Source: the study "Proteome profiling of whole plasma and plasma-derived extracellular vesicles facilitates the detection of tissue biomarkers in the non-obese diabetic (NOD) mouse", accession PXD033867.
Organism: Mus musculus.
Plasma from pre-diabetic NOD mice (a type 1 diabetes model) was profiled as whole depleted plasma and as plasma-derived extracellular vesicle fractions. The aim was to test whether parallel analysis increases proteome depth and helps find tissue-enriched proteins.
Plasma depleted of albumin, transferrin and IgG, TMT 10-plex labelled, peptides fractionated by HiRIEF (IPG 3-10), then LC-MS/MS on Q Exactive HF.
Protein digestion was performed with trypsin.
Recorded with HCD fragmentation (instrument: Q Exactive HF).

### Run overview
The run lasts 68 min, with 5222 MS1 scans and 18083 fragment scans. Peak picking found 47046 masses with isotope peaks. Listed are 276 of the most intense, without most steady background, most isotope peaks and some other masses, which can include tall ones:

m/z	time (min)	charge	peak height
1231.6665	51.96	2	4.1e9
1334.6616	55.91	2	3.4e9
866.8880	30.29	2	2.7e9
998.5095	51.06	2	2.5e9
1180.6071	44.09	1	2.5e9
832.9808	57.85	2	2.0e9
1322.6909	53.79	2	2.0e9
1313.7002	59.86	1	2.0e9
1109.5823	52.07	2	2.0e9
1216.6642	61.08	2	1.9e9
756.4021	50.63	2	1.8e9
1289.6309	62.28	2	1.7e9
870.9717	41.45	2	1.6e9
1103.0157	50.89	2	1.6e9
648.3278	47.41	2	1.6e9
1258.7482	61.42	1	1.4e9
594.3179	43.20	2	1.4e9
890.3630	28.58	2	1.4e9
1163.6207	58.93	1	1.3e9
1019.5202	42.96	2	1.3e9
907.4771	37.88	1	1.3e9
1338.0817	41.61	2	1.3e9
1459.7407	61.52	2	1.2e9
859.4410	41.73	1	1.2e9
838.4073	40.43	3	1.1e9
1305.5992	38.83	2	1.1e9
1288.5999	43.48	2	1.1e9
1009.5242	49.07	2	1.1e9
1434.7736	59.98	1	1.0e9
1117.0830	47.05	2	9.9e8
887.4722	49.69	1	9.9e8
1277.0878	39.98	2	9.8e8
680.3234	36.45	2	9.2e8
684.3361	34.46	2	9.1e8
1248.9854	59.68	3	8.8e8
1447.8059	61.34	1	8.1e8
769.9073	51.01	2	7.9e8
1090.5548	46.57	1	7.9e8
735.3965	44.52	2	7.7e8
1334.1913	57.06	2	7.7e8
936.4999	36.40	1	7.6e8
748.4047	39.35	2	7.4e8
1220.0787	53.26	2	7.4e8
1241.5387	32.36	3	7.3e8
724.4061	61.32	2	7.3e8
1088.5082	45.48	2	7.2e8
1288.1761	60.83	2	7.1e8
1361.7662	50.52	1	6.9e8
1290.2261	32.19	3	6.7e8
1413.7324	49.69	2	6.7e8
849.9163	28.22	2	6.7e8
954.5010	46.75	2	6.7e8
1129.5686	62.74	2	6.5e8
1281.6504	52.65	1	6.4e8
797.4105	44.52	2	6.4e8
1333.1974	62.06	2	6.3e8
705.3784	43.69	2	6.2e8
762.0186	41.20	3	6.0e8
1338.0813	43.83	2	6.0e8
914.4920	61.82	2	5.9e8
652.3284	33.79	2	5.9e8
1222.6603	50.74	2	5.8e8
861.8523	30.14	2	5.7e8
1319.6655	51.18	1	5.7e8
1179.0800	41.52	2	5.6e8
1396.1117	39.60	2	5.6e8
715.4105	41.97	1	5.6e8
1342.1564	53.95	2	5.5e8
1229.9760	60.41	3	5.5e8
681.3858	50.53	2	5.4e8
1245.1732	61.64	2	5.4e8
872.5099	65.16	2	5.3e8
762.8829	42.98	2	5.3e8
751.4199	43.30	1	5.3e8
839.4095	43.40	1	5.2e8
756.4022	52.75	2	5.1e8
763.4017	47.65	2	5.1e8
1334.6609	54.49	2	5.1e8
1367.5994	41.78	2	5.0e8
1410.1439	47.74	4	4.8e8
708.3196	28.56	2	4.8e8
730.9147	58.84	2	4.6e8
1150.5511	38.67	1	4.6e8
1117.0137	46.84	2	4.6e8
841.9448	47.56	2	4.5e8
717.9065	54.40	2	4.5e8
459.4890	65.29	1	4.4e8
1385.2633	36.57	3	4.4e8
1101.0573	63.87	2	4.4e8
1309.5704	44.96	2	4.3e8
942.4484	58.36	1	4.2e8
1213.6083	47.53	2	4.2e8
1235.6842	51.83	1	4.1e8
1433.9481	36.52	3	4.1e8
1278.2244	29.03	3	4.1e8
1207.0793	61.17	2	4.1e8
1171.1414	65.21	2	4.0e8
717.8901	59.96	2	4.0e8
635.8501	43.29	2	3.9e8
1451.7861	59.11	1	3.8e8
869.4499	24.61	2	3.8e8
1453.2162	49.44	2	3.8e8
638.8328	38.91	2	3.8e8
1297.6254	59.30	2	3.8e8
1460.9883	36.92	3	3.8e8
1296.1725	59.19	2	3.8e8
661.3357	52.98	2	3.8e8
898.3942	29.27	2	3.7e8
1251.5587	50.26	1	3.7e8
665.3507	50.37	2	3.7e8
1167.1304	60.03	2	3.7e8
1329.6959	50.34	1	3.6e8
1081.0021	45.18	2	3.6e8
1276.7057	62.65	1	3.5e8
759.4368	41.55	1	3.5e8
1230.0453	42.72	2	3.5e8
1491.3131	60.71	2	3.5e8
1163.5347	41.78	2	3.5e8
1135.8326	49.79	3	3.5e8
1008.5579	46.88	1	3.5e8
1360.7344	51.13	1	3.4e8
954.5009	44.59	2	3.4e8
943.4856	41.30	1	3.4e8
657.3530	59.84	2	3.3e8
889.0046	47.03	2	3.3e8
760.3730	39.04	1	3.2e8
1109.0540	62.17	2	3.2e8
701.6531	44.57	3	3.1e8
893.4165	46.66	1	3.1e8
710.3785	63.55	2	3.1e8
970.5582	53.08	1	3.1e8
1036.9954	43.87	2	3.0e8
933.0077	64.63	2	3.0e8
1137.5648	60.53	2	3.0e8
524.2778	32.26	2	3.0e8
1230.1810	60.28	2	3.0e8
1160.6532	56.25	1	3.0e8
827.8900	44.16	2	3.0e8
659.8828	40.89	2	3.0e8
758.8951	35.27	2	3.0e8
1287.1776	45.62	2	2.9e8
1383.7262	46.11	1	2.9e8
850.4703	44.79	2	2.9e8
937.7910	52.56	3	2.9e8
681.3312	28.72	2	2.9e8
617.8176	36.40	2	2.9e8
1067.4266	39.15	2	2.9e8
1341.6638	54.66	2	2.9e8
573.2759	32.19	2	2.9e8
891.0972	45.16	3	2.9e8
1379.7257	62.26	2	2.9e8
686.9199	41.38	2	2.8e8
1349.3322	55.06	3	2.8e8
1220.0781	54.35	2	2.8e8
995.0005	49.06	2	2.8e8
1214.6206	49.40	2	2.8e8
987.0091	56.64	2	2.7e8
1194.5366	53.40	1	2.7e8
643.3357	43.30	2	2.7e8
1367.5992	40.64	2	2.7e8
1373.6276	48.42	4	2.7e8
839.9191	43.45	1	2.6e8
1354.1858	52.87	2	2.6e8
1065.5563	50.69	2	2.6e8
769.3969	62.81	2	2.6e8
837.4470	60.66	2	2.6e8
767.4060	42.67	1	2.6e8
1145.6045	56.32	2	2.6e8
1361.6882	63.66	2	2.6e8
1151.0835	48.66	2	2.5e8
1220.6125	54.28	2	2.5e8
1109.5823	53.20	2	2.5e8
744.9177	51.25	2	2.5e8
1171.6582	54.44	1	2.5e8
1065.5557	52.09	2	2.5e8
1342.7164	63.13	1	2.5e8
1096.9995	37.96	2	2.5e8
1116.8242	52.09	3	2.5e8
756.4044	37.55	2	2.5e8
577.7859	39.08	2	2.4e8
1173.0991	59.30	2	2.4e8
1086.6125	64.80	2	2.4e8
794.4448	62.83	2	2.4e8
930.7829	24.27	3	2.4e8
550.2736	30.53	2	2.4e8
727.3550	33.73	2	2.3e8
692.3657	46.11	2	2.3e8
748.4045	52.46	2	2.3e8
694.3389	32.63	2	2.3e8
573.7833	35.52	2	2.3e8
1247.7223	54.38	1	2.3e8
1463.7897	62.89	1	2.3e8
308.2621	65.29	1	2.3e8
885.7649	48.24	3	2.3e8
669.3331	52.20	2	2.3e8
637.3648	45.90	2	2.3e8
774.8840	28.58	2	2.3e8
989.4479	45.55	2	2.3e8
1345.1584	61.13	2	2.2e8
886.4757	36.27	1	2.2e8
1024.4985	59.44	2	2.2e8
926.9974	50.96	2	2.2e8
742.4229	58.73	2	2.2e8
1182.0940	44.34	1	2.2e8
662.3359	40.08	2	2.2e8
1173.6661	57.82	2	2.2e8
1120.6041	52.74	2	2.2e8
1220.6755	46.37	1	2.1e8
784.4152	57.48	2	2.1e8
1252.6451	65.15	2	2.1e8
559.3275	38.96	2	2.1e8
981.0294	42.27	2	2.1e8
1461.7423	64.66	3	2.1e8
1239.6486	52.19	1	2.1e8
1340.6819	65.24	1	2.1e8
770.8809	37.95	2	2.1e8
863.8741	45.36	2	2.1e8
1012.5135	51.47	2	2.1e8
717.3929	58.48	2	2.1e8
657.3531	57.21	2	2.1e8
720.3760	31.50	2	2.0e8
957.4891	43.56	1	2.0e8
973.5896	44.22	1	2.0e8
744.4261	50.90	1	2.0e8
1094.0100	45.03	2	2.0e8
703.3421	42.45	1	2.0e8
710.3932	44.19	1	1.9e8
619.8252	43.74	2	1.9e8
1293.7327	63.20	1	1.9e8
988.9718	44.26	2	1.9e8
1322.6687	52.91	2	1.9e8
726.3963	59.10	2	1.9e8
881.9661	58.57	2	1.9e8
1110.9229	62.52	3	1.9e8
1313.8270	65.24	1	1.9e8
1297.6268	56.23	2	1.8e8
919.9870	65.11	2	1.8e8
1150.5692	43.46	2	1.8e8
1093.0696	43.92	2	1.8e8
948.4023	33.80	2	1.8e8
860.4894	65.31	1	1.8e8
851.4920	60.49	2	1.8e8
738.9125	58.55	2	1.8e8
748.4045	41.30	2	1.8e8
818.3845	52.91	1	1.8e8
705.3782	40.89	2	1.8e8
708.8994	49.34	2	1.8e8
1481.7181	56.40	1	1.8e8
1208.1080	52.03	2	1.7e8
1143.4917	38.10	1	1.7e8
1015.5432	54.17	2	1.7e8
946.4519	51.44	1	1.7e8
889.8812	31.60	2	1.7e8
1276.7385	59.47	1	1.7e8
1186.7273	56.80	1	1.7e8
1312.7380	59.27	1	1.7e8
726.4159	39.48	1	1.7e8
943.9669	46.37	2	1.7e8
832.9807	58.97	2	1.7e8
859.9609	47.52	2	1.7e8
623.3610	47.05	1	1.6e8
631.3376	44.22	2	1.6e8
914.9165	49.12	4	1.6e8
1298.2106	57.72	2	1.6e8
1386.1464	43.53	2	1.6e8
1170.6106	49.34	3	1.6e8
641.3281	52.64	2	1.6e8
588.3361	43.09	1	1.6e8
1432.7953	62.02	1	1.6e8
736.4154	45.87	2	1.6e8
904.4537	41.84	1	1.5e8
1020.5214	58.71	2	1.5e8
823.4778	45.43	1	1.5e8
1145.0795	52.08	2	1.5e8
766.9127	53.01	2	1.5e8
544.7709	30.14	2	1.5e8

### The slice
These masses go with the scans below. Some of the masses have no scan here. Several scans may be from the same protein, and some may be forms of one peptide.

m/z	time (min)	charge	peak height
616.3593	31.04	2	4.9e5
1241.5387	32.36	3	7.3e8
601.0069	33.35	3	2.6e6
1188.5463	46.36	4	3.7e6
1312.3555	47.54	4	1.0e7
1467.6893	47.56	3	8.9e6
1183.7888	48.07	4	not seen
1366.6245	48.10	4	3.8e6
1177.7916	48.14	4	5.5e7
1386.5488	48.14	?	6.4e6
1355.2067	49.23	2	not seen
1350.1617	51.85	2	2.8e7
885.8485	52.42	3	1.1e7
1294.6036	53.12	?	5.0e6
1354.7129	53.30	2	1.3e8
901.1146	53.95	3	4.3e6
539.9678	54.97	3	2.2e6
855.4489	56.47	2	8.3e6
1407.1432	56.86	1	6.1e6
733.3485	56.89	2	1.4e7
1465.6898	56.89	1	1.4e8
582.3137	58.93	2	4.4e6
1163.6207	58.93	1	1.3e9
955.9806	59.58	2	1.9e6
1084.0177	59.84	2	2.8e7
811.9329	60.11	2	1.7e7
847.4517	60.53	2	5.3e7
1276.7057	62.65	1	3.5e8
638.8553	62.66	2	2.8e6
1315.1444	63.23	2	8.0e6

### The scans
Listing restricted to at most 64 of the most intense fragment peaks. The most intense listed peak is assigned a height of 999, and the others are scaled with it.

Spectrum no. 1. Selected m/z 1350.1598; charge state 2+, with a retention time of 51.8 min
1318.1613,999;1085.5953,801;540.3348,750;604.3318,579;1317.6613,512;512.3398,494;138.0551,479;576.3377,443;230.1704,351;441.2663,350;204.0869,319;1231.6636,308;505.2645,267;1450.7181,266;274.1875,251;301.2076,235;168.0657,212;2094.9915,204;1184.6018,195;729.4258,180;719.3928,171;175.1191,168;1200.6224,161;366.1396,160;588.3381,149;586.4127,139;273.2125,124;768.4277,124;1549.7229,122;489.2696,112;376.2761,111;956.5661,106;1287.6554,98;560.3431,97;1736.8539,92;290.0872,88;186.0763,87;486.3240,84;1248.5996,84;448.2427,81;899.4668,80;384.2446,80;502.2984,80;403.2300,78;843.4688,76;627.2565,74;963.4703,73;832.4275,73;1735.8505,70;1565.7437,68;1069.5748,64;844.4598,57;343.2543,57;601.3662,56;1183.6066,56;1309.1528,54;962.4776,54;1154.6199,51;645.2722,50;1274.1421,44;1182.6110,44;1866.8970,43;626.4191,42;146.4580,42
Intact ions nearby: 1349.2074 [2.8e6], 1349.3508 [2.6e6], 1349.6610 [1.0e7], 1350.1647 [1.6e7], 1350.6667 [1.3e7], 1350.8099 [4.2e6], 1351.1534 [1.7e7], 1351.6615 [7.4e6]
Annotated peaks: y1 at 175.1191; tag ion at 230.1704; a1 at 273.2125; y2 at 274.1875; b1 at 301.2076; b2-CH4SO at 384.2446; y3 at 403.2300; b3-CH4SO at 441.2663; b2 at 448.2427; y4 at 502.2984; b3 at 505.2645; b4-CH4SO at 540.3348; a4 at 576.3377; y5 at 601.3662; b4 at 604.3318; internal-PMMGLD at 645.2722; y6 at 729.4258; b6-CH4SO at 768.4277; b6 at 832.4275; y7 at 843.4688; b7-CH4SO at 899.4668; b7 at 963.4703; b9-CH4SO at 1069.5748; y9 at 1085.5953; y10-H2O at 1182.6110; y10-NH3 at 1183.6066; b10-CH4SO at 1184.6018; y10 at 1200.6224; b10 at 1248.5996; y11 at 1287.6554; precursor-CH4SO++ at 1317.6613; precursor-CH4SO++ iso1 at 1318.1613; y12 at 1450.7181; b13-CH4SO at 1549.7229; y13 at 1565.7437; y15 at 1735.8505; y15 iso1 at 1736.8539; y16 at 1866.8970; y18 at 2094.9915
Proposed peptide: [TMT6plex]-AM[Oxidation]GVPMMGLDYSDEINQVVEVR as its M+1 isotope
P(correct): 99%
Source protein: Pregnancy zone protein (Pzp, Q61838)

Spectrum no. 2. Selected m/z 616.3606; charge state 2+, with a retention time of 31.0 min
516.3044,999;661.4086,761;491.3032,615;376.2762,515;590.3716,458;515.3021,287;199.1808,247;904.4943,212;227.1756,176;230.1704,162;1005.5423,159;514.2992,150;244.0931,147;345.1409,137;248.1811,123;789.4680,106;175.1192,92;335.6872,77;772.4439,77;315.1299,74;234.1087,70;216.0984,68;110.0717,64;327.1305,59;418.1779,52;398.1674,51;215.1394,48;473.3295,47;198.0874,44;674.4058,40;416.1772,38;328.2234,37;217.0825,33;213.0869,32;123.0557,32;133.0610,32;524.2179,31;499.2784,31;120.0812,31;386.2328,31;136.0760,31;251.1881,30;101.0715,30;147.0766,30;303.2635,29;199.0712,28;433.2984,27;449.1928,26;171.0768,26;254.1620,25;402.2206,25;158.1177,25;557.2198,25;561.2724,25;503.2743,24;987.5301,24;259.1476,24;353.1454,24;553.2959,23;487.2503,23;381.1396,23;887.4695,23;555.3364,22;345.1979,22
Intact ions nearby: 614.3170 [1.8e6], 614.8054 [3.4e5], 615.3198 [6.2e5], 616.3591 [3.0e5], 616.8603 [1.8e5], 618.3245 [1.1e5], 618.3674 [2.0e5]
Annotated peaks: imm Q at 101.0715; internal-TD-H2O at 199.0712; a2 at 199.1808; internal-LT at 215.1394; internal-DQ-CO at 216.0984; internal-TD at 217.0825; b2 at 227.1756; tag ion at 230.1704; internal-DQ at 244.0931; internal-DQA at 315.1299; internal-TDQ-H2O at 327.1305; b3 at 328.2234; internal-TDQ at 345.1409; y1 at 376.2762; y5-H2O++ at 386.2328; internal-TDQA at 416.1772; y2 at 491.3032; y7++ at 503.2743; b5-H2O at 553.2959; y3 at 590.3716; y4 at 661.4086; y5-NH3 at 772.4439; y5 at 789.4680; y6-NH3 at 887.4695; y6 at 904.4943; y7-H2O at 987.5301; y7 at 1005.5423
Proposed peptide: LLTDQAVDK[TMT6plex]
P(correct): 99%
Source protein: Pregnancy zone protein (Pzp, Q61838)

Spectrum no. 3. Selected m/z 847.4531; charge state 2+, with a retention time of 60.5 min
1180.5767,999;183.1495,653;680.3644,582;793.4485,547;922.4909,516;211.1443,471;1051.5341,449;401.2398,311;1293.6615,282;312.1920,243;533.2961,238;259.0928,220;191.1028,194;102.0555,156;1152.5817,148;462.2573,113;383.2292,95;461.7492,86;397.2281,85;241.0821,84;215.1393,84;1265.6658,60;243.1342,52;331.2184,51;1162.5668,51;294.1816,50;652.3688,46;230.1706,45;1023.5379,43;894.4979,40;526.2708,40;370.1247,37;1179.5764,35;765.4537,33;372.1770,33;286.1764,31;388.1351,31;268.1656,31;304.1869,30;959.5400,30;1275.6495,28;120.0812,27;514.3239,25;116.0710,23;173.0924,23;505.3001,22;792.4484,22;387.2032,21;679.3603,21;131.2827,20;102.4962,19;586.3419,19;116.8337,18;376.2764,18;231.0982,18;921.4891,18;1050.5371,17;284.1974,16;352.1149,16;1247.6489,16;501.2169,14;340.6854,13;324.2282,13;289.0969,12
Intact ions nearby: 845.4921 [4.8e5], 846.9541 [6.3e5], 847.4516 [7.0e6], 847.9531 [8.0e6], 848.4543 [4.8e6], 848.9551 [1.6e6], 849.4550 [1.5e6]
Annotated peaks: imm E at 102.0555; imm F at 120.0812; y2-H2O at 173.0924; internal-LP-CO at 183.1495; y2 at 191.1028; internal-LP at 211.1443; internal-IT at 215.1393; tag ion at 230.1706; internal-EE-CO at 231.0982; internal-EE-H2O at 241.0821; internal-LE at 243.1342; internal-EE at 259.0928; y3-H2O at 286.1764; internal-PIT-H2O at 294.1816; y3 at 304.1869; internal-PIT at 312.1920; internal-LPI at 324.2282; b1 at 331.2184; internal-EEE-H2O at 370.1247; internal-LEE at 372.1770; y4-H2O at 383.2292; internal-EEE at 388.1351; y4 at 401.2398; b2 at 462.2573; internal-LEEE at 501.2169; a3 at 505.3001; y5 at 514.3239; b3 at 533.2961; a4 at 652.3688; b4 at 680.3644; a5 at 765.4537; b5 at 793.4485; a6 at 894.4979; b6 at 922.4909; a7 at 1023.5379; b7 at 1051.5341; a8 at 1152.5817; b8-H2O at 1162.5668; b8 at 1180.5767; a9 at 1265.6658; b9-H2O at 1275.6495; b9 at 1293.6615
Proposed peptide: [TMT6plex]-TMAFLEEELPITA
P(correct): 99%
Source protein: Pregnancy zone protein (Pzp, Q61838)

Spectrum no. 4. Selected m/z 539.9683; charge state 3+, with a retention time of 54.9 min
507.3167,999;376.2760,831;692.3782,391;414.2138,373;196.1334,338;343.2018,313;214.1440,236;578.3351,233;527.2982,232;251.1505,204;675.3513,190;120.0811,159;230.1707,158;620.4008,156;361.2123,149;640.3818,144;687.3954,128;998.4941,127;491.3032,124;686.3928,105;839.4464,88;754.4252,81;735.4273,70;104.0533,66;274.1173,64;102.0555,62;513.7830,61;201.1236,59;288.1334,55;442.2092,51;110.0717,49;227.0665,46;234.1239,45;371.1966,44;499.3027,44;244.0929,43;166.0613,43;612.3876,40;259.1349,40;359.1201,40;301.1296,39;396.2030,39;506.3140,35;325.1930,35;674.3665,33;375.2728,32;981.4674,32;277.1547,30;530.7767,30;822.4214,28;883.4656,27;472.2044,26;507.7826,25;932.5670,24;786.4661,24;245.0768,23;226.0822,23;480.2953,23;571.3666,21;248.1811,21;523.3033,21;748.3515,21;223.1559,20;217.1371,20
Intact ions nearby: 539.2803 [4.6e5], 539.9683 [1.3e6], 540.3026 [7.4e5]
Annotated peaks: imm E at 102.0555; imm M at 104.0533; imm H at 110.0717; a2 at 223.1559; internal-NE-H2O at 226.0822; internal-ED-H2O at 227.0665; tag ion at 230.1707; internal-NE at 244.0929; internal-ED at 245.0768; b2 at 251.1505; internal-YL at 277.1547; internal-HY at 301.1296; internal-NED at 359.1201; y1 at 376.2760; b3-H2O at 396.2030; b3 at 414.2138; internal-LNED at 472.2044; a4 at 499.3027; y2 at 507.3167; b4 at 527.2982; a5 at 612.3876; y3 at 620.4008; b5 at 640.3818; y4 at 735.4273; b6 at 754.4252; b7 at 883.4656; b8-NH3 at 981.4674; b8 at 998.4941
Proposed peptide: IHYLLNEDIMK[TMT6plex]
P(correct): 99%
Source protein: Pregnancy zone protein (Pzp, Q61838)

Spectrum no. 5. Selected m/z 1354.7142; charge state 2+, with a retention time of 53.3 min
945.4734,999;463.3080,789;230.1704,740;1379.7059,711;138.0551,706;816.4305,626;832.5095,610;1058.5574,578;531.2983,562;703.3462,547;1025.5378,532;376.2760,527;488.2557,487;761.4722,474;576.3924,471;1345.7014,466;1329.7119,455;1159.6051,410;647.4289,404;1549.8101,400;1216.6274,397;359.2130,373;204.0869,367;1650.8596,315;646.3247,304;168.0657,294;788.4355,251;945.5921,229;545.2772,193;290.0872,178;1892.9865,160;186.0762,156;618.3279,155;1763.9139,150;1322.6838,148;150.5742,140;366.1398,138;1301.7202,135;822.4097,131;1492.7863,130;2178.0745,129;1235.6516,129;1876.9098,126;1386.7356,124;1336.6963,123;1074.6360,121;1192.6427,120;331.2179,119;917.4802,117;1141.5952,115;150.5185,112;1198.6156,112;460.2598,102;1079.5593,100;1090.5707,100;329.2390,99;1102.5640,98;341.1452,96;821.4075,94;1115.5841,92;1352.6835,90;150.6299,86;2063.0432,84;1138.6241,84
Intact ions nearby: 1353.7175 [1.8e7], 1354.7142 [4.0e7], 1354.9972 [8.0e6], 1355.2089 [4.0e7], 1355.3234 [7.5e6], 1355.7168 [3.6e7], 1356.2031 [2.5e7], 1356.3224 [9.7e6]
Annotated peaks: none
Proposed peptide: no reliable match

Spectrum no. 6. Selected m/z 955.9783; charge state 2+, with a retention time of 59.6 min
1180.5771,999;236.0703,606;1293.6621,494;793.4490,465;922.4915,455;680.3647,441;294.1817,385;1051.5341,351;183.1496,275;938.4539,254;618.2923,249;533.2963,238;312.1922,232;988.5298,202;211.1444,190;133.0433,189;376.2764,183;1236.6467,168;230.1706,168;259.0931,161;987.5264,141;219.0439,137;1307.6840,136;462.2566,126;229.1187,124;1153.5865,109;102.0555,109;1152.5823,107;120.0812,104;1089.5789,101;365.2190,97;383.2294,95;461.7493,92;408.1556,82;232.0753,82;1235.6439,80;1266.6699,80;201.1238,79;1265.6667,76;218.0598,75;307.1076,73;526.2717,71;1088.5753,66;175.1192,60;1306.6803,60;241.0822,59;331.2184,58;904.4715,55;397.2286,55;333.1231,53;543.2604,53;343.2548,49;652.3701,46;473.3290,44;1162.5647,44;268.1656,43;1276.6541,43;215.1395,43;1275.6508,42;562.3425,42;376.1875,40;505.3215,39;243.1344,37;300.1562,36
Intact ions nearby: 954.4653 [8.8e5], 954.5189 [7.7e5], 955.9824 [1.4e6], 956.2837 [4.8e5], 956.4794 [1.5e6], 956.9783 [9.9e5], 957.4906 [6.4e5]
Relative to scan 3, the neutral mass is about 217.05 Da heavier. Shared peaks include that scan's b2, b3, b4, b5, b6, b7, b8 and b9. Moved by the same mass: that scan's y2 to 408.1556 (y4 here), y4 to 618.2923 (y6 here).
Annotated peaks: imm E at 102.0555; imm F at 120.0812; imm C(cam) at 133.0433; internal-LP-CO at 183.1496; internal-LP at 211.1444; internal-IT at 215.1395; y2-H2O at 218.0598; tag ion at 230.1706; internal-AC[Carbamidomethyl] at 232.0753; y2 at 236.0703; internal-EE-H2O at 241.0822; internal-LE at 243.1344; internal-EE at 259.0931; internal-PIT-H2O at 294.1817; y3 at 307.1076; internal-PIT at 312.1922; b1 at 331.2184; internal-TAC[Carbamidomethyl] at 333.1231; internal-PITA at 383.2294; y4 at 408.1556; b2 at 462.2566; b3 at 533.2963; internal-PITAC[Carbamidomethyl] at 543.2604; y6 at 618.2923; a4 at 652.3701; b4 at 680.3647; b5 at 793.4490; b6 at 922.4915; b7 at 1051.5341; a8 at 1152.5823; a8 iso1 at 1153.5865; b8-H2O at 1162.5647; b8 at 1180.5771; a9 at 1265.6667; a9 iso1 at 1266.6699; b9-H2O at 1275.6508; b9-H2O iso1 at 1276.6541; b9 at 1293.6621
Proposed peptide: [TMT6plex]-TMAFLEEELPITAC[Carbamidomethyl]G
P(correct): 99%
Source protein: Pregnancy zone protein (Pzp, Q61838)

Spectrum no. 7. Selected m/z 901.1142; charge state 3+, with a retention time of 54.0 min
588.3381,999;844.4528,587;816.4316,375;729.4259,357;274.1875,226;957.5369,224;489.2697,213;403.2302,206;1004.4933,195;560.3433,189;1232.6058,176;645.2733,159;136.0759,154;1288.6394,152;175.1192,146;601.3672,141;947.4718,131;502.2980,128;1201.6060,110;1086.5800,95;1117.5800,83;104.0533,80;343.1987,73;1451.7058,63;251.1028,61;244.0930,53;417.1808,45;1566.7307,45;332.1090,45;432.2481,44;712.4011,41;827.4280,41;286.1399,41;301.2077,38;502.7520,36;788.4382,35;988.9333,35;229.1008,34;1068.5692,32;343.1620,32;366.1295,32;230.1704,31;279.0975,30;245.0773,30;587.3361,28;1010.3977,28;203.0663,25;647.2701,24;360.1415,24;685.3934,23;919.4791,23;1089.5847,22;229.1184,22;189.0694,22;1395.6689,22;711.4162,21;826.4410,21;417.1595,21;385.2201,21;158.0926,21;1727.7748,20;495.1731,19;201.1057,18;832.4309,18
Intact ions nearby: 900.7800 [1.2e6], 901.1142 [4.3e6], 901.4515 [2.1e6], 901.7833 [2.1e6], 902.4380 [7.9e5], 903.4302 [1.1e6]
Annotated peaks: imm M at 104.0533; imm Y at 136.0759; y1-NH3 at 158.0926; y1 at 175.1192; internal-MG at 189.0694; internal-PM-CO at 201.1057; internal-SD at 203.0663; internal-PM at 229.1008; internal-LD at 229.1184; tag ion at 230.1704; internal-N[Deamidated]Q at 244.0930; internal-DE at 245.0773; internal-YS at 251.1028; y2 at 274.1875; internal-DY at 279.0975; internal-GLD at 286.1399; b1 at 301.2077; internal-SDE at 332.1090; internal-N[Deamidated]QV at 343.1620; internal-DYS at 366.1295; y3-H2O at 385.2201; y3 at 403.2302; b2 at 432.2481; b3 at 489.2697; internal-YSDE at 495.1731; y4 at 502.2980; a4 at 560.3433; b4 at 588.3381; y5 at 601.3672; b5 at 685.3934; y6-H2O at 711.4162; y6-NH3 at 712.4011; y6 at 729.4259; a6 at 788.4382; b6 at 816.4316; y7-H2O at 826.4410; y7-NH3 at 827.4280; y7 at 844.4528; y8 at 957.5369; y9-H2O at 1068.5692; y9 at 1086.5800; y10 at 1201.6060; y11 at 1288.6394; y12 at 1451.7058; y13 at 1566.7307
Proposed peptide: [TMT6plex]-AMGVPMM[Oxidation]GLDYSDEIN[Deamidated]QVVEVR as its M+2 isotope
P(correct): 90%
Source protein: Pregnancy zone protein (Pzp, Q61838)

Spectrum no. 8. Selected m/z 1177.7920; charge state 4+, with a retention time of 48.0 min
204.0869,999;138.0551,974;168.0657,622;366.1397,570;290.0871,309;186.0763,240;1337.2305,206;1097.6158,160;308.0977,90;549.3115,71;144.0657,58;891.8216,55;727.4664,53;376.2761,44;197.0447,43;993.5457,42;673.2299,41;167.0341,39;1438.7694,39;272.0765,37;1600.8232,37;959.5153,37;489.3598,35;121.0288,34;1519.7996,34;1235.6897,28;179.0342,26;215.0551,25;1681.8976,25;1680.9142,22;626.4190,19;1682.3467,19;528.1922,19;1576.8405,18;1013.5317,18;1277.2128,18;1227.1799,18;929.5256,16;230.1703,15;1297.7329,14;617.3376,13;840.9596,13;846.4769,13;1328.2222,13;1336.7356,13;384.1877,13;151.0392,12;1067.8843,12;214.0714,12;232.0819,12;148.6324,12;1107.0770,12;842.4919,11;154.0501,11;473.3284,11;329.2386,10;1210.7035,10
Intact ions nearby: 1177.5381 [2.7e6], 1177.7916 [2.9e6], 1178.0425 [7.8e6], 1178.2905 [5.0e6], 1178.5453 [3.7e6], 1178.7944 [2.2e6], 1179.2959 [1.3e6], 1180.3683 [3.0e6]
Annotated peaks: HexNAc fragment oxonium at 138.0551; HexNAc fragment oxonium at 144.0657; HexNAc-2H2O oxonium at 168.0657; HexNAc-H2O oxonium at 186.0763; HexNAc oxonium at 204.0869; tag ion at 230.1703; NeuGc-H2O oxonium at 290.0871; NeuGc oxonium at 308.0977; b1 at 329.2386; HexHexNAc oxonium at 366.1397; y1 at 376.2761; internal-PSAQ at 384.1877; y2 at 489.3598; Hex2HexNAc oxonium at 528.1922; y8++ at 549.3115; y3 at 626.4190; y4 at 727.4664; y14++ at 840.9596; y5 at 842.4919; Y1+++ at 891.8216; y6 at 929.5256; Y2+++ at 959.5153; Y3+++ at 1013.5317; y8 at 1097.6158; y9 at 1210.7035; Y0++ at 1235.6897; y10 at 1297.7329; Y1++ at 1337.2305; Y2++ at 1438.7694; Y3++ at 1519.7996; Y4++ at 1600.8232; y14 at 1680.9142
Proposed peptide: [TMT6plex]-VN[Glycan:HexNAc4Hex5NeuGc2]LSFPSAQSLPASDTHLK[TMT6plex] as its M+1 isotope
P(correct): 90%
Source protein: Pregnancy zone protein (Pzp, Q61838)

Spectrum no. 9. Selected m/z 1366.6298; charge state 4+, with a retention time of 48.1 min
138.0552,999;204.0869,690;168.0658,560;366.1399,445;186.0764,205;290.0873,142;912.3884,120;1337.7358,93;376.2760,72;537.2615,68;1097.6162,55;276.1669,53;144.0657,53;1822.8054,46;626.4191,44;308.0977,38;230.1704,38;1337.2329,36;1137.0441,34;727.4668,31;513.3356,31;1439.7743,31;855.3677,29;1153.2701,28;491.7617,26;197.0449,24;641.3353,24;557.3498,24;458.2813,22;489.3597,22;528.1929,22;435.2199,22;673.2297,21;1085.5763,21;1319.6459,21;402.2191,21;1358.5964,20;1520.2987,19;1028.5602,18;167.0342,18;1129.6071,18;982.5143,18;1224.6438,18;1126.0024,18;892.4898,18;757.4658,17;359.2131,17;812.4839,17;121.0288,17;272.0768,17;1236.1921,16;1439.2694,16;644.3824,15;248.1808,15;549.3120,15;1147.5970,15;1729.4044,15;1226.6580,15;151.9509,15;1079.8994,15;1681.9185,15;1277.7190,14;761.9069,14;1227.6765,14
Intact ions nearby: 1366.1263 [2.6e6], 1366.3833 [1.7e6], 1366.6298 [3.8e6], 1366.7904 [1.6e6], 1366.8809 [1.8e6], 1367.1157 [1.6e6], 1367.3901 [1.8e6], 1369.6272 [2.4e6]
Annotated peaks: none
Proposed peptide: unknown

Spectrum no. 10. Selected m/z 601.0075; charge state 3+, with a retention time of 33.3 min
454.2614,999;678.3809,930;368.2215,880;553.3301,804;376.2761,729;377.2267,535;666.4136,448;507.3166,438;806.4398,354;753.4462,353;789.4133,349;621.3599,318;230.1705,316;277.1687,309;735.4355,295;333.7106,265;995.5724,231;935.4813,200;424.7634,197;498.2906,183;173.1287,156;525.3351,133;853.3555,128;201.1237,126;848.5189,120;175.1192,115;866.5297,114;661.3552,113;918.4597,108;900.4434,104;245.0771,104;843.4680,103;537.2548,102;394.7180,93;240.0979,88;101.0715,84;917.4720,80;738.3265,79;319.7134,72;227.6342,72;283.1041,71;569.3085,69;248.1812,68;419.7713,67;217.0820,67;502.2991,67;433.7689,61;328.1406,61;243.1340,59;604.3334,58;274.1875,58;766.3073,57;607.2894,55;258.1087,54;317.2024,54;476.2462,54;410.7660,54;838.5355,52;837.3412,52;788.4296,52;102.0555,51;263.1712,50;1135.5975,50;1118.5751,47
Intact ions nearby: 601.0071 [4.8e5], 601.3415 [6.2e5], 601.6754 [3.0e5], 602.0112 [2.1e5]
Annotated peaks: imm Q at 101.0715; imm E at 102.0555; internal-LS-CO at 173.1287; internal-LS at 201.1237; b2++ at 227.6342; tag ion at 230.1705; internal-EQ-H2O at 240.0979; internal-LE at 243.1340; internal-EQ at 258.1087; b3++ at 277.1687; b1 at 317.2024; b4++ at 333.7106; b5-H2O++ at 368.2215; y1 at 376.2761; b5++ at 377.2267; b6-H2O++ at 424.7634; b6++ at 433.7689; b2 at 454.2614; b7++ at 498.2906; y2 at 507.3166; a3 at 525.3351; b3 at 553.3301; y3-NH3 at 604.3334; y3 at 621.3599; y4-NH3 at 661.3552; b4 at 666.4136; y4 at 678.3809; b5-H2O at 735.4355; b5 at 753.4462; y5-NH3 at 789.4133; y5 at 806.4398; a6 at 838.5355; b6-H2O at 848.5189; b6 at 866.5297; y6-H2O at 917.4720; y6-NH3 at 918.4597; y6 at 935.4813; b7 at 995.5724; y8-NH3 at 1118.5751; y8 at 1135.5975
Proposed peptide: [TMT6plex]-SHVLSLEQGNMK[TMT6plex]
P(correct): 99%
Source protein: Pregnancy zone protein (Pzp, Q61838)

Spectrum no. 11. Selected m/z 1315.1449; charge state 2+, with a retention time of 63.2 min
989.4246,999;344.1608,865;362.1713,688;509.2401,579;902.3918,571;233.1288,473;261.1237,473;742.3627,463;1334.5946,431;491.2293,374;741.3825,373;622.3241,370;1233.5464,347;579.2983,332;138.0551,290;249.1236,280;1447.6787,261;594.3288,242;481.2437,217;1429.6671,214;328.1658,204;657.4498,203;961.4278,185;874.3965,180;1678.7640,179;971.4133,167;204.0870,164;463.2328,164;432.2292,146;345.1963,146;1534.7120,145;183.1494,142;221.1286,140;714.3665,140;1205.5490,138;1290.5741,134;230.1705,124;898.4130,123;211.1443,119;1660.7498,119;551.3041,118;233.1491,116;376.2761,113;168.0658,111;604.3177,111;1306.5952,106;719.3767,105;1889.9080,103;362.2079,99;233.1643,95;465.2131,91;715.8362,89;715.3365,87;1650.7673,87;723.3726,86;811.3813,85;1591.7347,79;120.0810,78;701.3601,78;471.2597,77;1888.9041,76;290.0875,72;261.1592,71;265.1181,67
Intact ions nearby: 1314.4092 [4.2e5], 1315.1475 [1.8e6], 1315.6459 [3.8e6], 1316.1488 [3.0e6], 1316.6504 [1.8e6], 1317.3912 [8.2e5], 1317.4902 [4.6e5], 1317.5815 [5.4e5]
Annotated peaks: imm F at 120.0810; tag ion at 230.1705; y2 at 233.1491; internal-PYT-H2O at 344.1608; b1 at 345.1963; internal-PYT at 362.1713; y3-H2O at 362.2079; b2 at 432.2292; internal-PLPY at 471.2597; internal-PYTF at 509.2401; a3 at 551.3041; b3 at 579.2983; internal-PYTFI at 622.3241; a4 at 714.3665; internal-PLPYTF at 719.3767; y6-H2O at 723.3726; y6 at 741.3825; b4 at 742.3627; a5 at 874.3965; b5 at 902.3918; a6 at 961.4278; b6-H2O at 971.4133; b6 at 989.4246; a8 at 1205.5490; b8 at 1233.5464; a9 at 1306.5952; b9 at 1334.5946; b10-H2O at 1429.6671; b10 at 1447.6787; b11 at 1534.7120; b12 at 1591.7347; a13 at 1650.7673; b13-H2O at 1660.7498; b13 at 1678.7640; b15 at 1888.9041; b15 iso1 at 1889.9080
Proposed peptide: [TMT6plex]-DSFYC[Carbamidomethyl]SPFTISGSPLPYTFIT
P(correct): 99%
Source protein: Pregnancy zone protein (Pzp, Q61838)

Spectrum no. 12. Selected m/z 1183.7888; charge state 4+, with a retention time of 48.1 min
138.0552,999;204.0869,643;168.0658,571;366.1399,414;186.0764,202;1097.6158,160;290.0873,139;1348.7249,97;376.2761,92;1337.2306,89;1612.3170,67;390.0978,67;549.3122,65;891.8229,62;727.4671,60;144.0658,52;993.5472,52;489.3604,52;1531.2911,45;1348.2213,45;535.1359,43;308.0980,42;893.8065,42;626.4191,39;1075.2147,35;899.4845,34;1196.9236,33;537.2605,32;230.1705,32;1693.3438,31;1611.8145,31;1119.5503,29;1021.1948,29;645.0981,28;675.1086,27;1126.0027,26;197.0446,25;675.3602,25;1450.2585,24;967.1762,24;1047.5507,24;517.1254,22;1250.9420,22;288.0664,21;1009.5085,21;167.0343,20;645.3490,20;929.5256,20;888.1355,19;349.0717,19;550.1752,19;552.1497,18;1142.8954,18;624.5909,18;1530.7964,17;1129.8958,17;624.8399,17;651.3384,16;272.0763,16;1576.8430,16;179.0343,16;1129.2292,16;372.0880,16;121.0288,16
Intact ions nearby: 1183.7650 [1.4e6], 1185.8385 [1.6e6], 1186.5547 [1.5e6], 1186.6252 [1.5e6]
Annotated peaks: none
Proposed peptide: no reliable match

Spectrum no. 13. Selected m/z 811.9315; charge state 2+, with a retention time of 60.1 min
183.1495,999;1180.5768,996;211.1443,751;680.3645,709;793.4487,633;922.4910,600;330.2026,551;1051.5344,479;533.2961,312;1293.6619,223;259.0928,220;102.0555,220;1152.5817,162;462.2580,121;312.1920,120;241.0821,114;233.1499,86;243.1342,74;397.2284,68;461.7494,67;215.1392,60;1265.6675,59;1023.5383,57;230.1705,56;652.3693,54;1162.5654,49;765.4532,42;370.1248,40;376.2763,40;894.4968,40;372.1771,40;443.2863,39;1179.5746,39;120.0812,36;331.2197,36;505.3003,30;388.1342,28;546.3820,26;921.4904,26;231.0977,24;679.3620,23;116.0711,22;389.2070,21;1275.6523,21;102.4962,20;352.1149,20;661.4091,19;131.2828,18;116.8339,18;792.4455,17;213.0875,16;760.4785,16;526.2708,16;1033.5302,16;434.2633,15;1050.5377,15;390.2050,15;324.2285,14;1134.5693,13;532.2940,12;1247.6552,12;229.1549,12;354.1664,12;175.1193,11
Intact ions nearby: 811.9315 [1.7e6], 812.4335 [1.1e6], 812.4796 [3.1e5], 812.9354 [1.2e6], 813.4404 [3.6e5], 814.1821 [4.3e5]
Compared with scan 3, this peptide measures about 71.04 Da lighter. Recurring here: scan 3's b2, b3, b4, b5, b6, b7, b8 and b9. Moved by the same mass: scan 3's y3 to 233.1499 (y2 here), y4 to 330.2026 (y3 here), y5 to 443.2863 (y4 here).
Annotated peaks: y1-H2O at 102.0555; imm F at 120.0812; internal-LP-CO at 183.1495; internal-LP at 211.1443; y2-H2O at 215.1392; tag ion at 230.1705; internal-EE-CO at 231.0977; y2 at 233.1499; internal-EE-H2O at 241.0821; internal-LE at 243.1342; internal-EE at 259.0928; y3-H2O at 312.1920; internal-LPI at 324.2285; y3 at 330.2026; b1 at 331.2197; internal-LEE-H2O at 354.1664; internal-EEE-H2O at 370.1248; internal-LEE at 372.1771; internal-EEE at 388.1342; internal-FLE at 390.2050; a2 at 434.2633; y4 at 443.2863; b2 at 462.2580; a3 at 505.3003; b3 at 533.2961; a4 at 652.3693; b4 at 680.3645; a5 at 765.4532; b5 at 793.4487; a6 at 894.4968; b6 at 922.4910; a7 at 1023.5383; b7-H2O at 1033.5302; b7 at 1051.5344; a8 at 1152.5817; b8-H2O at 1162.5654; b8 at 1180.5768; a9 at 1265.6675; b9-H2O at 1275.6523; b9 at 1293.6619
Proposed peptide: [TMT6plex]-TMAFLEEELPIT
P(correct): 99%
Source protein: Pregnancy zone protein (Pzp, Q61838)

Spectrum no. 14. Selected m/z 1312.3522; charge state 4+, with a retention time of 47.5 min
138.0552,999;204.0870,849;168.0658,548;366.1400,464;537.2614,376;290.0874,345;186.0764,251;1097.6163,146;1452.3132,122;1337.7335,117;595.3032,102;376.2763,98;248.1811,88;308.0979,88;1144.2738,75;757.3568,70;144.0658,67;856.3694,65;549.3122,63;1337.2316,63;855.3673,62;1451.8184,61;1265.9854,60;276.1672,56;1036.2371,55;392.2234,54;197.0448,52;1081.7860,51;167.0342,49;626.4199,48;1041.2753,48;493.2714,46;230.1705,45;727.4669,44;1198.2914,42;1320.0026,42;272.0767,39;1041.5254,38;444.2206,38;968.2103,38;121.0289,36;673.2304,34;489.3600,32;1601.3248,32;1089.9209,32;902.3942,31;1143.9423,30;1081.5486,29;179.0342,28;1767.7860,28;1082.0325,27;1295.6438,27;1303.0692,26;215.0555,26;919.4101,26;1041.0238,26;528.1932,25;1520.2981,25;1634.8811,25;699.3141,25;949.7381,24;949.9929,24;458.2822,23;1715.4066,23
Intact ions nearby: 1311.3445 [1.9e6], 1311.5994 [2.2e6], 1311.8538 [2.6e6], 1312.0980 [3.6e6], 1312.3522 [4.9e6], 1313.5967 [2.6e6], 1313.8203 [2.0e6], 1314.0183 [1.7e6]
Annotated peaks: none
Proposed peptide: unknown

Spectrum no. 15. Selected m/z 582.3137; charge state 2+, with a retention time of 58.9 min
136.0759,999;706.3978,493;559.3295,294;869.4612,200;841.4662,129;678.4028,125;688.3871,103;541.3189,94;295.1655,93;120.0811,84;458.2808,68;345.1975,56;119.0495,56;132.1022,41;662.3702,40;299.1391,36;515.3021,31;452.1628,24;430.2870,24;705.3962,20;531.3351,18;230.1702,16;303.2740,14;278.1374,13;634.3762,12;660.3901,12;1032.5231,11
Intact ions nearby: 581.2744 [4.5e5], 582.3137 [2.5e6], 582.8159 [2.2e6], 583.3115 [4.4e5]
Annotated peaks: imm F at 120.0811; y1 at 132.1022; imm Y at 136.0759; tag ion at 230.1702; y2 at 295.1655; b1 at 345.1975; a2 at 430.2870; b2 at 458.2808; a3 at 531.3351; b3-H2O at 541.3189; b3 at 559.3295; a4 at 678.4028; b4-H2O at 688.3871; b4 at 706.3978; a5 at 841.4662; b5 at 869.4612; b6 at 1032.5231
Proposed peptide: [TMT6plex]-DLTFYYL
P(correct): 99%
Source protein: Pregnancy zone protein (Pzp, Q61838)

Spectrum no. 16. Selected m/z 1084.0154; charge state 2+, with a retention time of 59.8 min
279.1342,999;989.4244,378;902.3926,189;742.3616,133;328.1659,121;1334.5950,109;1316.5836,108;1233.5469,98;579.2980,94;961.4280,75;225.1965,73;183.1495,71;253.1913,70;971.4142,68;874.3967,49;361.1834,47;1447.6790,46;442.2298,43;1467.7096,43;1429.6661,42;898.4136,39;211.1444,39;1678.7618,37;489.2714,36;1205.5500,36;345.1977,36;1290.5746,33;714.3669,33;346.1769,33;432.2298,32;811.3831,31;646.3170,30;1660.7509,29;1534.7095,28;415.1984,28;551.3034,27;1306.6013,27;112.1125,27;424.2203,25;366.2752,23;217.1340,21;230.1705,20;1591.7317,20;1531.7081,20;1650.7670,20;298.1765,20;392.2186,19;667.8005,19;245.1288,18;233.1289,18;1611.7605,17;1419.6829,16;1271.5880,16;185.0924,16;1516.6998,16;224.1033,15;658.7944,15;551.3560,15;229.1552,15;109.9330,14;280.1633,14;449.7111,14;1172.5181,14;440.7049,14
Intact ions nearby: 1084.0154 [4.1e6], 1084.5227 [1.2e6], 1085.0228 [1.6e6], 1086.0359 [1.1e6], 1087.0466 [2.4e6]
Against scan 11, this peptide measures about 462.26 Da lighter. The peaks in common include scan 11's b5, b6, b8, b9, b10, b11, b12 and b13.
Annotated peaks: internal-PL-CO at 183.1495; internal-SP at 185.0924; internal-PL at 211.1444; internal-PF-CO at 217.1340; tag ion at 230.1705; internal-PF at 245.1288; y2 at 279.1342; internal-SPL-H2O at 280.1633; internal-SPL at 298.1765; internal-PFT-H2O at 328.1659; b1 at 345.1977; internal-PFT at 346.1769; y3 at 392.2186; b2 at 432.2298; y4 at 489.2714; a3 at 551.3034; b3 at 579.2980; a4 at 714.3669; b4 at 742.3616; a5 at 874.3967; b5 at 902.3926; a6 at 961.4280; b6-H2O at 971.4142; b6 at 989.4244; a8 at 1205.5500; b8 at 1233.5469; a9 at 1306.6013; b9-H2O at 1316.5836; b9 at 1334.5950; a10 at 1419.6829; b10-H2O at 1429.6661; b10 at 1447.6790; b11-H2O at 1516.6998; b11 at 1534.7095; b12 at 1591.7317; a13 at 1650.7670; b13-H2O at 1660.7509; b13 at 1678.7618
Proposed peptide: [TMT6plex]-DSFYC[Carbamidomethyl]SPFTISGSPLPY
P(correct): 99%
Source protein: Pregnancy zone protein (Pzp, Q61838)

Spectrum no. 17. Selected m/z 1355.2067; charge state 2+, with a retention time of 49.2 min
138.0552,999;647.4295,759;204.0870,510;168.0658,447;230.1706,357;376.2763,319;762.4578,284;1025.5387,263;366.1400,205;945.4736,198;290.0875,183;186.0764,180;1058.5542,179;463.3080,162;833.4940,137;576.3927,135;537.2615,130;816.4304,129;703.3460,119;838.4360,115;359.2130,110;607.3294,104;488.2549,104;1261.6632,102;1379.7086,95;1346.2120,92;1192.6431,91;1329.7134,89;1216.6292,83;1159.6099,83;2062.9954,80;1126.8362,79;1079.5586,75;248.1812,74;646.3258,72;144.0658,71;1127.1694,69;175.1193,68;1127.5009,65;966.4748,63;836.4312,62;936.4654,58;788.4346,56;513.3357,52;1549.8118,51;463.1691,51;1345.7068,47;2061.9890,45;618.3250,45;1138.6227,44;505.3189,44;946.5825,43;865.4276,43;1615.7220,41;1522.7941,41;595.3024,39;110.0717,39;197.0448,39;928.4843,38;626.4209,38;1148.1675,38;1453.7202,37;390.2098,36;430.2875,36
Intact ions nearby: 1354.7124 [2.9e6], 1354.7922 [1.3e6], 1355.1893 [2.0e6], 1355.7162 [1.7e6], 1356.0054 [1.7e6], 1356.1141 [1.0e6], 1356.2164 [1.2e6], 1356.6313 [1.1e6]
Annotated peaks: tag ion at 230.1706; b1 at 359.2130; y1 at 376.2763; y2 at 463.3080; b2 at 488.2549; y3 at 576.3927; b4 at 646.3258; y4 at 647.4295; b5 at 703.3460; y5 at 762.4578; a6 at 788.4346; b6 at 816.4304; y6 at 833.4940; b7 at 945.4736; y7 at 946.5825; b8 at 1058.5542; b9 at 1159.6099; b10 at 1216.6292; b11 at 1329.7134; precursor-H2O++ at 1345.7068; precursor-H2O++ iso1 at 1346.2120; y11 at 1379.7086; y13 at 1549.8118; b18 at 2061.9890; b18 iso1 at 2062.9954
Proposed peptide: [TMT6plex]-EEGTGIELTGIGSC[Carbamidomethyl]EIAN[Deamidated]ALSK[TMT6plex] as its M+1 isotope
P(correct): 90%
Source protein: Pregnancy zone protein (Pzp, Q61838)

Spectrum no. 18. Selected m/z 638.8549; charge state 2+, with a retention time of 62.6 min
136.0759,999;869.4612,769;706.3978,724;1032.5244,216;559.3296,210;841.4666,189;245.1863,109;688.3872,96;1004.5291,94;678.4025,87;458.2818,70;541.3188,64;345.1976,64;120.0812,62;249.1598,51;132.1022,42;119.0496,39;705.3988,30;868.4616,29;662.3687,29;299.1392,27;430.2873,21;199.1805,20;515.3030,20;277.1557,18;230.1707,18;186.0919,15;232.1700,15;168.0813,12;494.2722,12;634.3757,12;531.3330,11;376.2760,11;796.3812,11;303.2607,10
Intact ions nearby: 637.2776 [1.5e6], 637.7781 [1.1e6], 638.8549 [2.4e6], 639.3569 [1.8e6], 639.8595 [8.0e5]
Relative to scan 15, this peptide measures about 113.08 Da heavier. Recurring here: that scan's b1, b2, b3, b4, b5, b6 and y1.
Annotated peaks: imm F at 120.0812; y1 at 132.1022; imm Y at 136.0759; tag ion at 230.1707; y2 at 245.1863; internal-YL-CO at 249.1598; internal-YL at 277.1557; b1 at 345.1976; a2 at 430.2873; b2 at 458.2818; a3 at 531.3330; b3-H2O at 541.3188; b3 at 559.3296; a4 at 678.4025; b4-H2O at 688.3872; b4 at 706.3978; a5 at 841.4666; b5 at 869.4612; a6 at 1004.5291; b6 at 1032.5244
Proposed peptide: [TMT6plex]-DLTFYYLI
P(correct): 99%
Source protein: Pregnancy zone protein (Pzp, Q61838)

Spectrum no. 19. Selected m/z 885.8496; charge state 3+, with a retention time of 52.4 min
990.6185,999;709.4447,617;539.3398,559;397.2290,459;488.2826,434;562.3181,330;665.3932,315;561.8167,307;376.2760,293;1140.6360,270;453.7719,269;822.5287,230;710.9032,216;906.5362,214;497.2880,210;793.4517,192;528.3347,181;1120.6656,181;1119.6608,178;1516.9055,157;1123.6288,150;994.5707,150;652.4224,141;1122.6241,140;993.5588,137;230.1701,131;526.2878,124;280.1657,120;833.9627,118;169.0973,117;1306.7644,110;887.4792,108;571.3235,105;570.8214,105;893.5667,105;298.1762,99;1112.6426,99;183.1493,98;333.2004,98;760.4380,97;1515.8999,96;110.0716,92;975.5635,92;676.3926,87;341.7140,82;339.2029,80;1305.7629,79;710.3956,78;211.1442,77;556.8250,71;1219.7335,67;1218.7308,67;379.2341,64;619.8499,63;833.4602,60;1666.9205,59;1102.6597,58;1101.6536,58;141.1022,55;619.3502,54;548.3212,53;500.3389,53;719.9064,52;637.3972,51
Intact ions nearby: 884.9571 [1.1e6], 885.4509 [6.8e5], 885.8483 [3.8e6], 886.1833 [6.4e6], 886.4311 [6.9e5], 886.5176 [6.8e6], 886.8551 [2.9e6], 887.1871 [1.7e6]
Annotated peaks: imm H at 110.0716; internal-PA-CO at 141.1022; internal-PA at 169.0973; internal-PL-CO at 183.1493; internal-PL at 211.1442; tag ion at 230.1701; internal-PLS-H2O at 280.1657; internal-PLS at 298.1762; b5++ at 333.2004; internal-PALG at 339.2029; y1 at 376.2760; b6++ at 397.2290; b7++ at 453.7719; b8-H2O++ at 488.2826; b8++ at 497.2880; a4 at 500.3389; internal-PLSVE at 526.2878; b4 at 528.3347; y2 at 539.3398; b9-H2O++ at 561.8167; b9-H2O++ iso1 at 562.3181; b9++ at 570.8214; b9++ iso1 at 571.3235; b10++ at 619.3502; b10++ iso1 at 619.8499; a5 at 637.3972; y3 at 652.4224; b5 at 665.3932; y4 at 709.4447; b12-H2O++ at 710.3956; b6 at 793.4517; y5 at 822.5287; b14++ at 833.4602; b14++ iso1 at 833.9627; y6 at 893.5667; b7 at 906.5362; b8-H2O at 975.5635; y7 at 990.6185; b8 at 993.5588; b8 iso1 at 994.5707; y8-H2O at 1101.6536; y8-H2O iso1 at 1102.6597; y18-NH3++ at 1112.6426; y8 at 1119.6608; y8 iso1 at 1120.6656; b9-H2O at 1122.6241; b9-H2O iso1 at 1123.6288; b9 at 1140.6360; y9 at 1218.7308; y9 iso1 at 1219.7335; y10 at 1305.7629; y10 iso1 at 1306.7644; y12 at 1515.8999; y12 iso1 at 1516.9055
Proposed peptide: [TMT6plex]-AGGLHQLSFPLSVEPALGIYK[TMT6plex]
P(correct): 99%
Source protein: Pregnancy zone protein (Pzp, Q61838)

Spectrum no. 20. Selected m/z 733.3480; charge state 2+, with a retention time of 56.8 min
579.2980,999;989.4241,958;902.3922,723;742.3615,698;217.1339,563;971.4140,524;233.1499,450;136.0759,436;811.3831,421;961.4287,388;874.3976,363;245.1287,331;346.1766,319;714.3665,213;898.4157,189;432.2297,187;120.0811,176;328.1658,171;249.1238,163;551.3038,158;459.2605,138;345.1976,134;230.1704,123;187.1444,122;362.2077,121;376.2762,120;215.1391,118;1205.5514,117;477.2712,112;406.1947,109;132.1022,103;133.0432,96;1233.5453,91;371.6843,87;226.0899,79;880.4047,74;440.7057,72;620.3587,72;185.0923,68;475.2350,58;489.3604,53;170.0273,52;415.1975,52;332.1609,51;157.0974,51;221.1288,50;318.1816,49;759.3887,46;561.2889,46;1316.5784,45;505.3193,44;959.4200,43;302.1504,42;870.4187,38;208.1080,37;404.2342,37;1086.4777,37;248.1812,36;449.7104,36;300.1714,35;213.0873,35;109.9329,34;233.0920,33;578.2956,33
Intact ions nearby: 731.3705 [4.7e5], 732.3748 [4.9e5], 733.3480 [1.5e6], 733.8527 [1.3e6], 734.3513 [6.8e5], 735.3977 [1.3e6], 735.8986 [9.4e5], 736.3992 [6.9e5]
Relative to scan 16, the neutral mass is about 701.33 Da lighter. Recurring here: that scan's b1, b2, b3, b4, b5, b6 and b8.
Annotated peaks: imm F at 120.0811; y1 at 132.1022; imm C(cam) at 133.0432; imm Y at 136.0759; internal-SP-CO at 157.0974; internal-SP at 185.0923; y2-H2O at 215.1391; internal-PF-CO at 217.1339; internal-FT-CO at 221.1288; tag ion at 230.1704; y2 at 233.1499; internal-PF at 245.1287; internal-FT at 249.1238; internal-PFT-H2O at 328.1658; internal-SPF at 332.1609; b1 at 345.1976; internal-PFT at 346.1766; y3-H2O at 362.2077; a2 at 404.2342; b2 at 432.2297; y4-H2O at 459.2605; y4 at 477.2712; a3 at 551.3038; b3-H2O at 561.2889; b3 at 579.2980; a4 at 714.3665; b4 at 742.3615; a5 at 874.3976; b5 at 902.3922; a6 at 961.4287; b6-H2O at 971.4140; b6 at 989.4241; b7 at 1086.4777; a8 at 1205.5514; b8 at 1233.5453; b9-H2O at 1316.5784
Proposed peptide: [TMT6plex]-DSFYC[Carbamidomethyl]SPFTI
P(correct): 99%
Source protein: Pregnancy zone protein (Pzp, Q61838)

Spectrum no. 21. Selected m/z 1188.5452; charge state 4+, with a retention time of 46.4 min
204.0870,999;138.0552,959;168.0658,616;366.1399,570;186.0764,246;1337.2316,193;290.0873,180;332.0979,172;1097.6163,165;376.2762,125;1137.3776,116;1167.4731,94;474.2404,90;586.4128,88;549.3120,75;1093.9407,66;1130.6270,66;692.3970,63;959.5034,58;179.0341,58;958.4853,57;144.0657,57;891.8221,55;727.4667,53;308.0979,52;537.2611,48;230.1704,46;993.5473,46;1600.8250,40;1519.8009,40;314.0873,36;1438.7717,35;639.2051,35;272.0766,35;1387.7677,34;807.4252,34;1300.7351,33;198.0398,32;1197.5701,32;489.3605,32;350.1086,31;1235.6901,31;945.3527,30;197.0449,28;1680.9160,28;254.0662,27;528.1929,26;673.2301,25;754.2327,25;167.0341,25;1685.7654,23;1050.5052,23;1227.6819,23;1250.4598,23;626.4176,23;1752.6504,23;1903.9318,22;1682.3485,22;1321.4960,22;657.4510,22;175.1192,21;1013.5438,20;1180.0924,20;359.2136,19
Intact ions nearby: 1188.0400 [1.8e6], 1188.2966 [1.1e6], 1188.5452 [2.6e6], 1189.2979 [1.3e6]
Annotated peaks: HexNAc fragment oxonium at 138.0552; HexNAc fragment oxonium at 144.0657; HexNAc-2H2O oxonium at 168.0658; HexNAc-H2O oxonium at 186.0764; HexNAc oxonium at 204.0870; tag ion at 230.1704; HexHexNAc oxonium at 366.1399; y1 at 376.2762; y2 at 489.3605; Hex2HexNAc oxonium at 528.1929; y8++ at 549.3120; y3 at 626.4176; y4 at 727.4667; Y1+++ at 891.8221; y8 at 1097.6163; Y0++ at 1235.6901; Y1++ at 1337.2316; Y2++ at 1438.7717; Y3++ at 1519.8009; Y4++ at 1600.8250; y14 at 1680.9160
Proposed peptide: [TMT6plex]-VNLSFPSAQSLPASDTHLK[TMT6plex] with an N-glycan of about 2279 Da, composition not settled, taking the precursor as the M+2 isotope peak
P(correct): 90%
Source protein: Pregnancy zone protein (Pzp, Q61838)

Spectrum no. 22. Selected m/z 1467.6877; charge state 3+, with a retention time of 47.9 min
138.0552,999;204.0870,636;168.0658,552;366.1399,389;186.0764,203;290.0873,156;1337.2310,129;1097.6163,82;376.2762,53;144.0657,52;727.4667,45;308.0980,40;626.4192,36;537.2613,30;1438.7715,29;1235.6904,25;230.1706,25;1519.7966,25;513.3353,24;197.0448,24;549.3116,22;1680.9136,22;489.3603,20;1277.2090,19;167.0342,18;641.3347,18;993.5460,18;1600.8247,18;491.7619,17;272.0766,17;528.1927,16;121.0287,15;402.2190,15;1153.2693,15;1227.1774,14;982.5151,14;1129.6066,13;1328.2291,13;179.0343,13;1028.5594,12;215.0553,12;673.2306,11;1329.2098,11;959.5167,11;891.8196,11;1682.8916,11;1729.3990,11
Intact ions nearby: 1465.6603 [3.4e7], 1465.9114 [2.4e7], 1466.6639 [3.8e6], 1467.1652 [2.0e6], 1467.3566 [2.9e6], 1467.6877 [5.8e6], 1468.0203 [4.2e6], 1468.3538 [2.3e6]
Annotated peaks: HexNAc fragment oxonium at 138.0552; HexNAc fragment oxonium at 144.0657; HexNAc-2H2O oxonium at 168.0658; HexNAc-H2O oxonium at 186.0764; HexNAc oxonium at 204.0870; tag ion at 230.1706; NeuGc-H2O oxonium at 290.0873; NeuGc oxonium at 308.0980; HexHexNAc oxonium at 366.1399; y1 at 376.2762; y2 at 489.3603; Hex2HexNAc oxonium at 528.1927; y8++ at 549.3116; y3 at 626.4192; y4 at 727.4667; Y1+++ at 891.8196; Y2+++ at 959.5167; b17-H2O++ at 982.5151; b8-NH3 at 1028.5594; y8 at 1097.6163; Y0++ at 1235.6904; Y1++ at 1337.2310; Y2++ at 1438.7715; Y3++ at 1519.7966; Y4++ at 1600.8247; y14 at 1680.9136
Proposed peptide: [TMT6plex]-VN[Glycan:HexNAc4Hex5NeuGc1]LSFPSAQSLPASDTHLK[TMT6plex] as its M+1 isotope
P(correct): 90%
Source protein: Pregnancy zone protein (Pzp, Q61838)

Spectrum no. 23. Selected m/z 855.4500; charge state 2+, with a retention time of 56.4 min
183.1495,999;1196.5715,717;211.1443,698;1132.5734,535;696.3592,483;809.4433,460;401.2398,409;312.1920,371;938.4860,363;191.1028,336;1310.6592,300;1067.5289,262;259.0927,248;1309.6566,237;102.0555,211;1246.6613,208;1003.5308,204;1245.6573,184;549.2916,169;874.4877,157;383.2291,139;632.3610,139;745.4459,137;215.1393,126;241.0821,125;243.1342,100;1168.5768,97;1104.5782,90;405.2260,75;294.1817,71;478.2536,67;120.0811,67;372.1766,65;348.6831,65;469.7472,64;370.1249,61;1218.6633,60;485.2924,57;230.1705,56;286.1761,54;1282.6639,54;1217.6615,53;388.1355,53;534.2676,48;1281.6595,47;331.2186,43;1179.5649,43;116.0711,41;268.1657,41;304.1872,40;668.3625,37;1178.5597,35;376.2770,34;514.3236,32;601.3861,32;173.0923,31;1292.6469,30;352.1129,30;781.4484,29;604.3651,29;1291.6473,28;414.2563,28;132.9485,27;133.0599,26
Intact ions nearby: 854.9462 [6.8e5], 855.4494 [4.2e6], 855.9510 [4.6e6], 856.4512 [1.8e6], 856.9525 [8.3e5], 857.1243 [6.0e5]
Against scan 3, the neutral mass is about 15.99 Da heavier. The peaks in common include scan 3's b1, y2, y3, y4 and y5. Moved by the same mass: scan 3's b2 to 478.2536, b3 to 549.2916, b4 to 696.3592, b5 to 809.4433, b6 to 938.4860.
Annotated peaks: imm E at 102.0555; imm F at 120.0811; y2-H2O at 173.0923; y2 at 191.1028; tag ion at 230.1705; y3-H2O at 286.1761; internal-PIT-H2O at 294.1817; y3 at 304.1872; internal-PIT at 312.1920; b1 at 331.2186; internal-EEE-H2O at 370.1249; internal-LEE at 372.1766; y4-H2O at 383.2291; internal-EEE at 388.1355; y4 at 401.2398; b2-CH4SO at 414.2563; b2 at 478.2536; b3-CH4SO at 485.2924; y5 at 514.3236; b3 at 549.2916; b4-CH4SO at 632.3610; a4 at 668.3625; b4 at 696.3592; b5-CH4SO at 745.4459; a5 at 781.4484; b5 at 809.4433; b6-CH4SO at 874.4877; b6 at 938.4860; b7-CH4SO at 1003.5308; b7 at 1067.5289; b8-CH4SO at 1132.5734; a8 at 1168.5768; b8-H2O at 1178.5597; b8-H2O iso1 at 1179.5649; b8 at 1196.5715; b9-CH4SO at 1245.6573; b9-CH4SO iso1 at 1246.6613; a9 at 1281.6595; a9 iso1 at 1282.6639; b9-H2O at 1291.6473; b9-H2O iso1 at 1292.6469; b9 at 1309.6566; b9 iso1 at 1310.6592
Proposed peptide: [TMT6plex]-TM[Oxidation]AFLEEELPITA
P(correct): 99%
Source protein: Pregnancy zone protein (Pzp, Q61838)

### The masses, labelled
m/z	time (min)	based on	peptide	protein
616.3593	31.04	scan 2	LLTDQAVDK[TMT6plex]	Pzp
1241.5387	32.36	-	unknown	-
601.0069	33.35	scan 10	[TMT6plex]-SHVLSLEQGNMK[TMT6plex]	Pzp
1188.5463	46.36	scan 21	[TMT6plex]-VNLSFPSAQSLPASDTHLK[TMT6plex] carrying about 2279 Da of N-glycan of unsettled composition, taking the precursor as the M+2 isotope peak	Pzp
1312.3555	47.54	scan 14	unknown	-
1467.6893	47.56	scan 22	[TMT6plex]-VN[Glycan:HexNAc4Hex5NeuGc1]LSFPSAQSLPASDTHLK[TMT6plex] as its M+1 isotope	Pzp
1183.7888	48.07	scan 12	unknown	-
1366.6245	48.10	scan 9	unknown	-
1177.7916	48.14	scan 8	[TMT6plex]-VN[Glycan:HexNAc4Hex5NeuGc2]LSFPSAQSLPASDTHLK[TMT6plex] as its M+1 isotope	Pzp
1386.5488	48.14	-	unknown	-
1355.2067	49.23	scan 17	[TMT6plex]-EEGTGIELTGIGSC[Carbamidomethyl]EIAN[Deamidated]ALSK[TMT6plex] as its M+1 isotope	Pzp
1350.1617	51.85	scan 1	[TMT6plex]-AM[Oxidation]GVPMMGLDYSDEINQVVEVR as its M+1 isotope	Pzp
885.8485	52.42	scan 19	[TMT6plex]-AGGLHQLSFPLSVEPALGIYK[TMT6plex]	Pzp
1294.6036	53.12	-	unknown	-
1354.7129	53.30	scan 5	unknown	-
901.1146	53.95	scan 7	[TMT6plex]-AMGVPMM[Oxidation]GLDYSDEIN[Deamidated]QVVEVR as its M+2 isotope	Pzp
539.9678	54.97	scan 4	IHYLLNEDIMK[TMT6plex]	Pzp
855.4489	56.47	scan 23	[TMT6plex]-TM[Oxidation]AFLEEELPITA	Pzp
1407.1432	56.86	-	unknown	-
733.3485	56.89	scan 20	[TMT6plex]-DSFYC[Carbamidomethyl]SPFTI	Pzp
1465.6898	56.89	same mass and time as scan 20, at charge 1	[TMT6plex]-DSFYC[Carbamidomethyl]SPFTI	Pzp
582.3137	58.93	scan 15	[TMT6plex]-DLTFYYL	Pzp
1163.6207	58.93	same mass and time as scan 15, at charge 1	[TMT6plex]-DLTFYYL	Pzp
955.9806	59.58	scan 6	[TMT6plex]-TMAFLEEELPITAC[Carbamidomethyl]G	Pzp
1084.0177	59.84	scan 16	[TMT6plex]-DSFYC[Carbamidomethyl]SPFTISGSPLPY	Pzp
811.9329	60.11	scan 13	[TMT6plex]-TMAFLEEELPIT	Pzp
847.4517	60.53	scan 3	[TMT6plex]-TMAFLEEELPITA	Pzp
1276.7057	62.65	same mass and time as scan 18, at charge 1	[TMT6plex]-DLTFYYLI	Pzp
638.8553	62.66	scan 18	[TMT6plex]-DLTFYYLI	Pzp
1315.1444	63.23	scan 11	[TMT6plex]-DSFYC[Carbamidomethyl]SPFTISGSPLPYTFIT	Pzp

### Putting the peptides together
- Scans 1, 2, 3, 4, 6, 7, 8, 10, 11, 13, 15, 16, 17, 18, 19, 20, 21, 22 and 23: 15 peptides of Pregnancy zone protein (Pzp, Q61838). These scans cover residues 73-102, 182-202, 236-250, 327-348, 477-487, 491-498, 509-520, 567-585 and 719-740 of its 1495 residues.